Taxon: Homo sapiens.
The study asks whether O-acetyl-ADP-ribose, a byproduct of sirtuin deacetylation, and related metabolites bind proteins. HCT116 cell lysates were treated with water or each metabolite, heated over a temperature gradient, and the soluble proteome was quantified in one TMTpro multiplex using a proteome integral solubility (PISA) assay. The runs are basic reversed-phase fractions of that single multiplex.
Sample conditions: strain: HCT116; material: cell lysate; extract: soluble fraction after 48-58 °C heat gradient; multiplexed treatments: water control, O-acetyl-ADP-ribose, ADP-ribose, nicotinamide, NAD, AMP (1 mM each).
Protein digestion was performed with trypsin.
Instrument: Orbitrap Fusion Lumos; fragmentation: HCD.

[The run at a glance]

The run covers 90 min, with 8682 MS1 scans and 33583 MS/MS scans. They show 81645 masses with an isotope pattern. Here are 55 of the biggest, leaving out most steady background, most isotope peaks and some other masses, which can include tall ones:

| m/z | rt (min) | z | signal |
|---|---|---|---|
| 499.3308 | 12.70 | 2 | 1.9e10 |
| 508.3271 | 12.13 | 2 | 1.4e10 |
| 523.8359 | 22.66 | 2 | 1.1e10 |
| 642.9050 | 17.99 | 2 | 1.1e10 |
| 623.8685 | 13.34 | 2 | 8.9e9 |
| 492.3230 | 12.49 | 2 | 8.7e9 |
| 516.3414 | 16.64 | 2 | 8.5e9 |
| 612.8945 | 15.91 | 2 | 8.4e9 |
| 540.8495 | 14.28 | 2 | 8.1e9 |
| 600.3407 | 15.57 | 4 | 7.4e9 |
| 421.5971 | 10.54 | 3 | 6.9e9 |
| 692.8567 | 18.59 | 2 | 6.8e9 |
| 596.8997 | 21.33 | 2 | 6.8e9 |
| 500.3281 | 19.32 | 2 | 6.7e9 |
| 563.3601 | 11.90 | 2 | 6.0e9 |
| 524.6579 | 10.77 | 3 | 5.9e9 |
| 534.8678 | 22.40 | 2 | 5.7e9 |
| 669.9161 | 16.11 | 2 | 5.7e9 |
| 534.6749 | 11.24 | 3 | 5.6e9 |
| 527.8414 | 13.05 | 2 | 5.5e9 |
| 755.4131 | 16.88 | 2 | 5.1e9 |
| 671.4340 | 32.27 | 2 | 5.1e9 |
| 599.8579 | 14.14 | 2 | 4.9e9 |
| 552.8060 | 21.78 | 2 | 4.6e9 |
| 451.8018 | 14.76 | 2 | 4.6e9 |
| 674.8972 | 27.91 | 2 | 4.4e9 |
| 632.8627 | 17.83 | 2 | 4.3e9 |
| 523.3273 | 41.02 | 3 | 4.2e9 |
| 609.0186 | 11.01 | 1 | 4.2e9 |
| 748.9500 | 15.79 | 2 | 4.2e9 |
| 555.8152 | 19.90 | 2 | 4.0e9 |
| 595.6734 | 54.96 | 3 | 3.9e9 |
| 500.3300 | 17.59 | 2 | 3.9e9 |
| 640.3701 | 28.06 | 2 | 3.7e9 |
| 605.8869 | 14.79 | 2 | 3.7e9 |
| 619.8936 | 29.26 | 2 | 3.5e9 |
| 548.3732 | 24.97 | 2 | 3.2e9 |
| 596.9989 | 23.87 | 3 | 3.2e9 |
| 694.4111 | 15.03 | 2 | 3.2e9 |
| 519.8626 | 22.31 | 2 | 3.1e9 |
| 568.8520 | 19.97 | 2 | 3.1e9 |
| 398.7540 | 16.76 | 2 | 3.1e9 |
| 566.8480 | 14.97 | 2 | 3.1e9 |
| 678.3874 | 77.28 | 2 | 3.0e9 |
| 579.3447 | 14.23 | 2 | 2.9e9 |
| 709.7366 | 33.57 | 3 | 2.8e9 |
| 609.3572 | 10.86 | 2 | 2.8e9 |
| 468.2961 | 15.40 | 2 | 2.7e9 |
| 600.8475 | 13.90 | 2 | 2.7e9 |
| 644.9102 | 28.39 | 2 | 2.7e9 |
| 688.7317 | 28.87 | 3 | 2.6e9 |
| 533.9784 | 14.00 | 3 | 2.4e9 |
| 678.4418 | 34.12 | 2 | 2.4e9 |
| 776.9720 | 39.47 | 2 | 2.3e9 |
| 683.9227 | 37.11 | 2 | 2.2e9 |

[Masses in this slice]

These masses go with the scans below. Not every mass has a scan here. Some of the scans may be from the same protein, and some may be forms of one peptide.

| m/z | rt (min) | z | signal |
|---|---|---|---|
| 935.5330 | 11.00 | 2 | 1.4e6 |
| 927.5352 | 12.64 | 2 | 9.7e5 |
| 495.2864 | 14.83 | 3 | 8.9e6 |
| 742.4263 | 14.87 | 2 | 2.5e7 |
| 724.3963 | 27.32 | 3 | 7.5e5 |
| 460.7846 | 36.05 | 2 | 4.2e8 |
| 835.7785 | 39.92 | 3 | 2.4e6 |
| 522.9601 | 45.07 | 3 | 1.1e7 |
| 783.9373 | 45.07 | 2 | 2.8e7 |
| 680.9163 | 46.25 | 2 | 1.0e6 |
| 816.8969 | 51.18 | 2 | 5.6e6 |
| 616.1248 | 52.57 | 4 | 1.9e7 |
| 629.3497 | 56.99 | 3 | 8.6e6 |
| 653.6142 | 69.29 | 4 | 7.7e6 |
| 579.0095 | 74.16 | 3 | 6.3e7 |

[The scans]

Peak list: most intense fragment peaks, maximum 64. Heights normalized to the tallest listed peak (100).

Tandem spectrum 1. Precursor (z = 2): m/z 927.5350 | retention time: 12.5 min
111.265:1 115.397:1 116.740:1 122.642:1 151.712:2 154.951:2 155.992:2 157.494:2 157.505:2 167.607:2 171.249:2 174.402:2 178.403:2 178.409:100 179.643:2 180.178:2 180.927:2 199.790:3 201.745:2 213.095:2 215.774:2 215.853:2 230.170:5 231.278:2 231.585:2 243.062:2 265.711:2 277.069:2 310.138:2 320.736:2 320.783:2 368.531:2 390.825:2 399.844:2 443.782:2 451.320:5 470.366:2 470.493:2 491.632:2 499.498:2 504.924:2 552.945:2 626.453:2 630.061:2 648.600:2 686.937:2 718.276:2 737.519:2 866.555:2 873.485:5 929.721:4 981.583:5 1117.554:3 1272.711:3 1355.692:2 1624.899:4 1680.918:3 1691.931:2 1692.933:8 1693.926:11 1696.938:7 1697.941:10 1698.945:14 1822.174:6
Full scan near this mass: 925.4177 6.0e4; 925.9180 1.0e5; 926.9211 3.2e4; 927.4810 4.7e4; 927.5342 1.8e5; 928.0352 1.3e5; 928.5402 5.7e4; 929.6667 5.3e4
Interpreted peaks: 451.320: y1, 737.519: b1, 866.555: b2, 873.485: y4, 981.583: b3, 1117.554: y6, 1272.711: b5
Candidate sequences:
- (+304.21)-K(+304.21)EDQYMK(+304.21) | high
Protein: Biliverdin reductase A (BLVRA, P53004)

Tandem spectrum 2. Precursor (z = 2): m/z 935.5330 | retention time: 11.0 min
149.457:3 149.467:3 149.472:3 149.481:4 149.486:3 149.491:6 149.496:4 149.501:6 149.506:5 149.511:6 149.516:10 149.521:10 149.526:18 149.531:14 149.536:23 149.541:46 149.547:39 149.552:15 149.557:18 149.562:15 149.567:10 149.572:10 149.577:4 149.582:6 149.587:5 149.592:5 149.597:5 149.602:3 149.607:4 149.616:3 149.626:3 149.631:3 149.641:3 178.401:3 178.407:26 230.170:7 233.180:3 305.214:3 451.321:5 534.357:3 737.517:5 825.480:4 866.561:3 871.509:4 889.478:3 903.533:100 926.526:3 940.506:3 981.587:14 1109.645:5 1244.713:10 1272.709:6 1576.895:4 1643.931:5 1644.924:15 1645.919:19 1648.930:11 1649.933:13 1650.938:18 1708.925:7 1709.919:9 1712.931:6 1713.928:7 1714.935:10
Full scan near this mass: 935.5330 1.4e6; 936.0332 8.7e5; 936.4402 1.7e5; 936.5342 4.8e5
Compared with scan 1, the neutral mass is about 16.00 Da heavier. The peaks in common include scan 1's b1, b2, b3, b5 and y1. Moved by the same mass: scan 1's y4 to 889.478.
Interpreted peaks: 305.214: tag ion, 451.321: y1, 534.357: y2-CH4SO, 737.517: b1, 825.480: y4-CH4SO, 866.561: b2, 889.478: y4, 903.533: p-CH4SO^2+, 926.526: p-H2O^2+, 940.506: y5-CH4SO, 981.587: b3, 1109.645: b4, 1244.713: a5, 1272.709: b5
Candidate sequences:
- (+304.21)-K(+304.21)EDQYM(+15.99)K(+304.21) | high
Protein: Biliverdin reductase A (BLVRA, P53004)

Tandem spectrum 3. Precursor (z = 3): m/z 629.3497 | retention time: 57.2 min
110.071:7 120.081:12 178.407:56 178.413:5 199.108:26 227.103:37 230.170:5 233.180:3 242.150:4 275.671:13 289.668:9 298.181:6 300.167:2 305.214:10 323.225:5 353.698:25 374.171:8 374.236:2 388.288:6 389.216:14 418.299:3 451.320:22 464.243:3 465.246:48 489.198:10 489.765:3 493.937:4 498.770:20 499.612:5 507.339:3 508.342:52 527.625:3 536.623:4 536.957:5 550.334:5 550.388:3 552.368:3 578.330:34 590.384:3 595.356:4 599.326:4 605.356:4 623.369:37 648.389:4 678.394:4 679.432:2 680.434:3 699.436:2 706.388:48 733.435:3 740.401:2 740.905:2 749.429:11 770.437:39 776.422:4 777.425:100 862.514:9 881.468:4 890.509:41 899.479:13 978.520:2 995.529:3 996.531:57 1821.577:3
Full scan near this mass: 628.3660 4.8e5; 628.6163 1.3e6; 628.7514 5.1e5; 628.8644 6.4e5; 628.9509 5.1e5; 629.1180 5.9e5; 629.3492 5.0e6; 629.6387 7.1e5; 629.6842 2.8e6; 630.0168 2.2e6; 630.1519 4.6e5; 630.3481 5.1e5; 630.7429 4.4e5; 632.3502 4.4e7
Interpreted peaks: 120.081: immonium F, 199.108: int(PE-CO), 227.103: int(PE), 242.150: int(IQ), 305.214: tag ion, 374.171: int(PEF), 451.320: y1, 465.246: b1, 489.198: int(PEFD), 489.765: y6-H2O^2+, 498.770: y6^2+, 508.342: y2, 550.334: a2, 578.330: b2, 605.356: y3-H2O, 623.369: y3, 678.394: a3, 706.388: b3, 749.429: a4, 770.437: y4, 777.425: b4, 862.514: a5, 881.468: y5-H2O, 890.509: b5, 899.479: y5, 978.520: y6-H2O, 996.531: y6
Candidate sequences:
- (+304.21)-C(+57.02)IQALPEFDGK(+304.21) | very high
Protein: Endoplasmin (HSP90B1, P14625) (or a close relative)

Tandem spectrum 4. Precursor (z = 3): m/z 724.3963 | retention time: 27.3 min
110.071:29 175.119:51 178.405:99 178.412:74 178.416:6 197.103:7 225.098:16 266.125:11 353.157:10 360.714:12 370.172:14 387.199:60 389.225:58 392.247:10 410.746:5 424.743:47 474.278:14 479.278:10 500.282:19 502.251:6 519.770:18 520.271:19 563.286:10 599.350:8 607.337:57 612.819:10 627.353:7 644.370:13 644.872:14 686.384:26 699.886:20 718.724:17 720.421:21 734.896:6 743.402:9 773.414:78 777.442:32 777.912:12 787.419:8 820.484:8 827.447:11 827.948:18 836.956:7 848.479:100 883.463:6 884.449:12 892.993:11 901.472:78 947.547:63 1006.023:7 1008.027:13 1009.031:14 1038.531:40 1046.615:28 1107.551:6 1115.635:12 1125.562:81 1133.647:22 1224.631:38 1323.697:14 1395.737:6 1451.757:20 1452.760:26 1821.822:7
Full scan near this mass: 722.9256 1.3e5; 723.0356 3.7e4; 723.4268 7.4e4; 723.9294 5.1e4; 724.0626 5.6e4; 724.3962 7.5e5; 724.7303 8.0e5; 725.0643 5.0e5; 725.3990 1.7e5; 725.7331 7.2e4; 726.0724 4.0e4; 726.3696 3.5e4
Interpreted peaks: 110.071: immonium H, 175.119: y1, 197.103: int(SH-CO), 225.098: int(SH), 266.125: int(HQ), 353.157: int(SHQ), 370.172: y3-NH3, 387.199: y3, 392.247: b1, 479.278: b2, 500.282: y4, 519.770: y9^2+, 520.271: y9^2+ M+1, 563.286: y10^2+, 599.350: y5, 607.337: b3, 612.819: y11^2+, 686.384: y6, 699.886: b11^2+, 718.724: p-NH3^3+, 720.421: b4, 743.402: b12^2+, 773.414: y7, 777.442: b5, 777.912: b13-H2O^2+, 820.484: a6, 827.447: b14-H2O^2+, 827.948: b14-H2O^2+ M+1, 848.479: b6, 883.463: y8-H2O, 884.449: y8-NH3, 892.993: b15^2+, 901.472: y8, 947.547: b7, 1038.531: y9, 1046.615: b8, 1107.551: y10-H2O, 1115.635: b9-H2O, 1125.562: y10, 1133.647: b9, 1224.631: y11, 1323.697: y12, 1451.757: y14, 1452.760: y14 M+1
Candidate sequences:
- (+304.21)-SSQIGAVVSHQSSVIPDR | very high
Protein: Pyridoxine-5'-phosphate oxidase (PNPO, Q9NVS9)

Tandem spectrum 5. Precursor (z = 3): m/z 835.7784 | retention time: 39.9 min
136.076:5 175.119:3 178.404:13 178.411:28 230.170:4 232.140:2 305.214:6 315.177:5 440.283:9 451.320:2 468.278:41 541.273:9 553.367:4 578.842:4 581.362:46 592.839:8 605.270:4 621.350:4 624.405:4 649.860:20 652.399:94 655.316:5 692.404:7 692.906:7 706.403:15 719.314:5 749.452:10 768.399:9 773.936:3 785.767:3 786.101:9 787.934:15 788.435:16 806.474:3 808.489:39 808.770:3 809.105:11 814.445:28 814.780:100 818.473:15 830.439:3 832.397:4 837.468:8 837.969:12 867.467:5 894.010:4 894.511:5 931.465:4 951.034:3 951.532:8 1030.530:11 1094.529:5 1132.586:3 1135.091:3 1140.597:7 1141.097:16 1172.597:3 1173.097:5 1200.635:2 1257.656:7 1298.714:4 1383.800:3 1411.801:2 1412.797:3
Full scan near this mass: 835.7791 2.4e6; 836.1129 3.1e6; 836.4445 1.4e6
Interpreted peaks: 136.076: immonium Y, 175.119: y1, 232.140: y2, 305.214: tag ion, 315.177: y3-CH4SO, 541.273: y5-CH4SO, 592.839: b8^2+, 605.270: y5, 621.350: b9^2+, 649.860: b10^2+, 655.316: y6-CH4SO, 706.403: b11^2+, 719.314: y6, 768.399: y7-CH4SO, 787.934: b12^2+, 788.435: b12^2+ M+1, 814.445: p-CH4SO^3+, 832.397: y7, 837.468: b13^2+, 837.969: b13^2+ M+1, 867.467: y8-CH4SO, 894.010: b14^2+, 894.511: b14^2+ M+1, 931.465: y8, 951.034: b15^2+, 1030.530: y9-CH4SO, 1094.529: y9, 1200.635: y11-CH4SO, 1257.656: y12-CH4SO, 1298.714: b10, 1383.800: a11, 1411.801: b11, 1412.797: b11 M+1
Candidate sequences:
- (+304.21)-ERPALNAQGGIYVINPEM(+15.99)GR | very high
Protein: Microfibril-associated glycoprotein 3 (MFAP3, P55082)

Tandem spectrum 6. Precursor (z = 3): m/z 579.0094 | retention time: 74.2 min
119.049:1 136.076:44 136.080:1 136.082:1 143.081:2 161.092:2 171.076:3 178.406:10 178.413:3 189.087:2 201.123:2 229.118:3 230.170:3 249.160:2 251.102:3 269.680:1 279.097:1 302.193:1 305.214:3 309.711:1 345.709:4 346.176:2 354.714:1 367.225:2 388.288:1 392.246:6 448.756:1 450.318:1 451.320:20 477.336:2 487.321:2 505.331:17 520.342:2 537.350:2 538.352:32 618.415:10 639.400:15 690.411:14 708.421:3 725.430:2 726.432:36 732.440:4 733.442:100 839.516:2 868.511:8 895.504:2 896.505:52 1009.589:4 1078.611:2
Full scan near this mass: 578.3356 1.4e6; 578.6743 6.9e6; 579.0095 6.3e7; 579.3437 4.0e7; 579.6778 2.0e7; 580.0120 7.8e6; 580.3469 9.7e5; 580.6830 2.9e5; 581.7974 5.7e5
Interpreted peaks: 136.076: immonium Y, 161.092: int(ST-CO), 171.076: int(ST-H2O), 189.087: int(ST), 201.123: int(IS), 229.118: int(LD), 251.102: int(DY-CO), 269.680: y2^2+, 279.097: int(DY), 305.214: tag ion, 354.714: y4-H2O^2+, 392.246: b1, 451.320: y1, 477.336: a2, 487.321: b2-H2O, 505.331: b2, 520.342: y2-H2O, 538.352: y2, 618.415: b3, 639.400: y3, 708.421: y4-H2O, 726.432: y4, 733.442: b4, 839.516: y5, 868.511: a5, 896.505: b5, 1009.589: b6, 1078.611: b7-H2O
Candidate sequences:
- (+304.21)-SILDYISTSK(+304.21) | very high
Protein: COP9 signalosome complex subunit 2 (COPS2, P61201)

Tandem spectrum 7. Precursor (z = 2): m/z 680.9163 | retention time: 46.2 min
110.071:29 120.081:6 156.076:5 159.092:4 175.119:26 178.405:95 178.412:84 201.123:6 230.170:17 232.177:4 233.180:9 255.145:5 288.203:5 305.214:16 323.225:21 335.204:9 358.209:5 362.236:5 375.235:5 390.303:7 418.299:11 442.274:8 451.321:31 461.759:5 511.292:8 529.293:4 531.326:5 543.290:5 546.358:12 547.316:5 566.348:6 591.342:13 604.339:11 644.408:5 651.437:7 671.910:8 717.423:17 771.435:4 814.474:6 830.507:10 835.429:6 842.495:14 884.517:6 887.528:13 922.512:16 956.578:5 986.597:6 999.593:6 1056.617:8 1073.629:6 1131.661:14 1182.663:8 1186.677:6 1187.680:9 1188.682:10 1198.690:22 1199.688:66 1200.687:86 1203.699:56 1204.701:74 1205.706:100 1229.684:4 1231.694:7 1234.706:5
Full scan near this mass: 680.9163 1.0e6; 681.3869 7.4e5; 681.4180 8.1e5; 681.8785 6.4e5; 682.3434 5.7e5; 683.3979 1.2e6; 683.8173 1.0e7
Interpreted peaks: 175.119: y1, 288.203: y2, 305.214: tag ion, 358.209: y3-NH3, 362.236: b1, 375.235: y3, 531.326: y5, 547.316: b3, 604.339: b4, 644.408: y6, 671.910: p-H2O^2+, 717.423: b5, 830.507: b6, 887.528: b7, 986.597: b8, 999.593: y10, 1073.629: b9
Candidate sequences:
- (+304.21)-GGQGLLGVSIR | high
Protein: Golgi reassembly-stacking protein 2 (GORASP2, Q9H8Y8)

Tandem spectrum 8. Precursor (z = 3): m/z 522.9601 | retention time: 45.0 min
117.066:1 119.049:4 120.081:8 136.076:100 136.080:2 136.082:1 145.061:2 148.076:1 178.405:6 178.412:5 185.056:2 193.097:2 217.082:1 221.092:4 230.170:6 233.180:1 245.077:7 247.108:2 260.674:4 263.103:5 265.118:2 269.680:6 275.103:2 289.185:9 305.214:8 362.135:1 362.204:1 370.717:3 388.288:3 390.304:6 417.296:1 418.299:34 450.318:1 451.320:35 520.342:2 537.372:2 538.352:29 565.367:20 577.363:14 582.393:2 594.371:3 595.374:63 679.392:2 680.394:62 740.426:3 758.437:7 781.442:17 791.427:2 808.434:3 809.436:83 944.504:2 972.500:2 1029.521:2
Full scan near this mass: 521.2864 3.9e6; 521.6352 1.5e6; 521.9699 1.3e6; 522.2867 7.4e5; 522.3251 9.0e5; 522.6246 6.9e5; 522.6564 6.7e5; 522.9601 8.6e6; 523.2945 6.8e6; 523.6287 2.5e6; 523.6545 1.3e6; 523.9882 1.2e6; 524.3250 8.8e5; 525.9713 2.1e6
Interpreted peaks: 117.066: int(GS-CO), 120.081: immonium F, 136.076: immonium Y, 145.061: int(GS), 193.097: int(YG-CO), 217.082: int(DE-CO), 221.092: int(YG), 245.077: int(DE), 260.674: y2-H2O^2+, 263.103: int(FD), 269.680: y2^2+, 289.185: y3-H2O^2+, 305.214: tag ion, 370.717: y4-H2O^2+, 390.304: a1, 418.299: b1, 451.320: y1, 520.342: y2-H2O, 537.372: a2, 538.352: y2, 565.367: b2, 577.363: y3-H2O, 595.374: y3, 680.394: b3, 740.426: y4-H2O, 758.437: y4, 781.442: a4, 791.427: b4-H2O, 809.436: b4, 944.504: a5, 972.500: b5, 1029.521: b6
Candidate sequences:
- (+304.21)-LFDEYGSK(+304.21) | very high
Protein: Endoplasmin (HSP90B1, P14625) (or a close relative)

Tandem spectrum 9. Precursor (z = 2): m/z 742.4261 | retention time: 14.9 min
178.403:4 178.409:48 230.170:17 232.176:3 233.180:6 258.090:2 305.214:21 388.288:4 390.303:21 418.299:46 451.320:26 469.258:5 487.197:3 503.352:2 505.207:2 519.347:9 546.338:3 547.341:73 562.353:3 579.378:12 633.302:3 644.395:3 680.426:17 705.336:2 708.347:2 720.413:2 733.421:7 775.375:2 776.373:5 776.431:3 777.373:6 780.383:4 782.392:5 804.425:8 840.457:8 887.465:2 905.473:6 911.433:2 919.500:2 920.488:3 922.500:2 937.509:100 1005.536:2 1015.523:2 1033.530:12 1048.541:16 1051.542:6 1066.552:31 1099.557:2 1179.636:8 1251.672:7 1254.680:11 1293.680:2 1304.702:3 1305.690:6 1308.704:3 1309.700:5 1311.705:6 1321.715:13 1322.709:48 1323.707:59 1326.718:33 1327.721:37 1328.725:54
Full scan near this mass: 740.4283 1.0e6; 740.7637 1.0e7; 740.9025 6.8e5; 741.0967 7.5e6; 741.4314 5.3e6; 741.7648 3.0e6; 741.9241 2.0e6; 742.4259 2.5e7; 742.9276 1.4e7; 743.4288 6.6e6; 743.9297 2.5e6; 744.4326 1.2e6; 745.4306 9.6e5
Interpreted peaks: 258.090: int(PC(+57.02)), 305.214: tag ion, 390.303: a1, 418.299: b1, 451.320: y1, 469.258: y5^2+, 487.197: int(PC(+57.02)TQ), 519.347: a2, 547.341: b2, 562.353: y2-NH3, 579.378: y2, 644.395: b3, 680.426: y3, 733.421: p-H2O^2+, 776.431: a4, 804.425: b4, 840.457: y4, 887.465: b5-H2O, 905.473: b5, 919.500: y5-H2O, 920.488: y5-NH3, 937.509: y5, 1005.536: a6, 1015.523: b6-H2O, 1033.530: b6, 1048.541: y6-H2O, 1066.552: y6
Candidate sequences:
- (+304.21)-IEPC(+57.02)TQK(+304.21) | very high
Protein: CD320 antigen (CD320, Q9NPF0)

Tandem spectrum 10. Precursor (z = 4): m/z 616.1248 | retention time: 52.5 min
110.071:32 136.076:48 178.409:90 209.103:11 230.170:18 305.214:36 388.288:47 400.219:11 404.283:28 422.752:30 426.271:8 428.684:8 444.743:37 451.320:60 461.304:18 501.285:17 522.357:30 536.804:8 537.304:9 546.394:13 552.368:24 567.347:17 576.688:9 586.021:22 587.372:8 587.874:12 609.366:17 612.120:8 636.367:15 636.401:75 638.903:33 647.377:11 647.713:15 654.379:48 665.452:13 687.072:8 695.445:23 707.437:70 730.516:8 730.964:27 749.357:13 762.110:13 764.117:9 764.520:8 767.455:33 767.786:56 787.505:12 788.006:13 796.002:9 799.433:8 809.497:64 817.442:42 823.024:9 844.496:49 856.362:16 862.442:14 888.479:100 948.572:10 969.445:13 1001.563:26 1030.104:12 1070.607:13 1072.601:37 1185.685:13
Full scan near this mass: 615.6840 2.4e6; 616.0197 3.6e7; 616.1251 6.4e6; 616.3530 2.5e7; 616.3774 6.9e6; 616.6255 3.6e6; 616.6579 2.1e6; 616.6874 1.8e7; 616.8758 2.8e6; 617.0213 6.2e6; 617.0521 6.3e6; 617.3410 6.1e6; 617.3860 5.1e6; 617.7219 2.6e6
Interpreted peaks: 110.071: immonium H, 136.076: immonium Y, 209.103: int(HA), 305.214: tag ion, 404.283: b1, 422.752: y5^2+, 426.271: y6^3+, 451.320: y1, 522.357: y2, 546.394: int(LK(+304.21)), 567.347: b2, 609.366: b11^3+, 636.367: b3-H2O, 636.401: y3, 638.903: y6^2+, 647.377: b12^3+, 647.713: b12^3+ M+1, 654.379: b3, 695.445: y7^2+, 707.437: y4, 730.516: int(LALK(+304.21)), 730.964: y8^2+, 787.505: y9^2+, 788.006: y9^2+ M+1, 799.433: b4-H2O, 809.497: b9^2+, 817.442: b4, 823.024: y10^2+, 844.496: y5, 888.479: b5, 1001.563: b6, 1072.601: b7, 1185.685: b8
Candidate sequences:
- (+304.21)-VYSYALALK(+304.21)HANAK(+304.21) | very high
Protein: ADP-sugar pyrophosphatase (NUDT5, Q9UKK9)

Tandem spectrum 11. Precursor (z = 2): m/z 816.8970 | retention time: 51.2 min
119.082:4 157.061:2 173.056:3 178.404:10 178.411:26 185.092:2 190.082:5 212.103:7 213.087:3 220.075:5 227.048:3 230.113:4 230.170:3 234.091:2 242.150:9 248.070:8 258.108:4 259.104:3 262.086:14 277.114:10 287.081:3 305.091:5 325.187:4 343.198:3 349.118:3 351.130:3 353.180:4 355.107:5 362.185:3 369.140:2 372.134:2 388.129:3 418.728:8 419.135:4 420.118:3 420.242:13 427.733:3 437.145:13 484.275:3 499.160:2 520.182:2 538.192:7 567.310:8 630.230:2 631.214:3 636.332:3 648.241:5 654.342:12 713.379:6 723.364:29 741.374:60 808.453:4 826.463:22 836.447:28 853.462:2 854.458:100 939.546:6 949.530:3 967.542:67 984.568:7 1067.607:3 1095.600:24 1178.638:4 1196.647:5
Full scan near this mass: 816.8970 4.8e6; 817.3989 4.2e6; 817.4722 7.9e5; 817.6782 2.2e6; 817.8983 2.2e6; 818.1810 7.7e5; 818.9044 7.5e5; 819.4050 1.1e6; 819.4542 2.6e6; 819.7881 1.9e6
Interpreted peaks: 173.056: y2-NH3, 190.082: y2, 212.103: int(QT-H2O), 220.075: int(C(+57.02)S-CO), 230.113: int(QT), 234.091: int(TC(+57.02)-CO), 242.150: int(IQ), 248.070: int(C(+57.02)S), 259.104: y3-H2O, 262.086: int(TC(+57.02)), 277.114: y3, 287.081: int(C(+57.02)SG-H2O), 305.091: int(C(+57.02)SG), 325.187: int(IQT-H2O), 343.198: int(IQT), 349.118: int(TC(+57.02)S), 419.135: y4-H2O, 420.118: y4-NH3, 420.242: b1, 437.145: y4, 520.182: y5-H2O, 538.192: y5, 567.310: b2, 636.332: b3-H2O, 648.241: y6-H2O, 654.342: b3, 713.379: a4, 723.364: b4-H2O, 741.374: b4, 826.463: a5, 836.447: b5-H2O, 854.458: b5, 939.546: a6, 949.530: b6-H2O, 967.542: b6, 1067.607: a7, 1095.600: b7, 1178.638: b8-H2O, 1196.647: b8
Candidate sequences:
- (+304.21)-DFSSIIQTC(+57.02)SGN | very high
Protein: Syntaxin-12 (STX12, Q86Y82)

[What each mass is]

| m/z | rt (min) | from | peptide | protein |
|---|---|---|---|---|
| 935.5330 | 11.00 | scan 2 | (+304.21)-K(+304.21)EDQYM(+15.99)K(+304.21) | BLVRA |
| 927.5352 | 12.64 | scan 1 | (+304.21)-K(+304.21)EDQYMK(+304.21) | BLVRA |
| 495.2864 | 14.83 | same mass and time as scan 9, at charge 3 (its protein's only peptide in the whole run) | (+304.21)-IEPC(+57.02)TQK(+304.21) | CD320 (rests on one peptide) |
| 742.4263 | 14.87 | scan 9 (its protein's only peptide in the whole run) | (+304.21)-IEPC(+57.02)TQK(+304.21) | CD320 (rests on one peptide) |
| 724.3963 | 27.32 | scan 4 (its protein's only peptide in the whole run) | (+304.21)-SSQIGAVVSHQSSVIPDR | PNPO (rests on one peptide) |
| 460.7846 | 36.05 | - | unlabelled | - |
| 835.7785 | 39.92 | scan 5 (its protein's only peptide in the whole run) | (+304.21)-ERPALNAQGGIYVINPEM(+15.99)GR | MFAP3 (rests on one peptide) |
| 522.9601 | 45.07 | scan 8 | (+304.21)-LFDEYGSK(+304.21) | HSP90B1 (or a close relative) |
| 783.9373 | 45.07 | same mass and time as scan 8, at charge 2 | (+304.21)-LFDEYGSK(+304.21) | HSP90B1 (or a close relative) |
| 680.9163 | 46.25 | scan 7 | (+304.21)-GGQGLLGVSIR | GORASP2 |
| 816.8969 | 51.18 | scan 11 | (+304.21)-DFSSIIQTC(+57.02)SGN | STX12 |
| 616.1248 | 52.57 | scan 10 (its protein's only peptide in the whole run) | (+304.21)-VYSYALALK(+304.21)HANAK(+304.21) | NUDT5 (rests on one peptide) |
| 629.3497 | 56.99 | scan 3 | (+304.21)-C(+57.02)IQALPEFDGK(+304.21) | HSP90B1 (or a close relative) |
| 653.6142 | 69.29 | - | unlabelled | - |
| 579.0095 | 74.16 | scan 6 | (+304.21)-SILDYISTSK(+304.21) | COPS2 |

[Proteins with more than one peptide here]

- Scans 3 and 8: 2 peptides of Endoplasmin (HSP90B1, P14625). These scans cover residues 397-404 and 576-586 of its 803 residues. Each could also come from a close relative.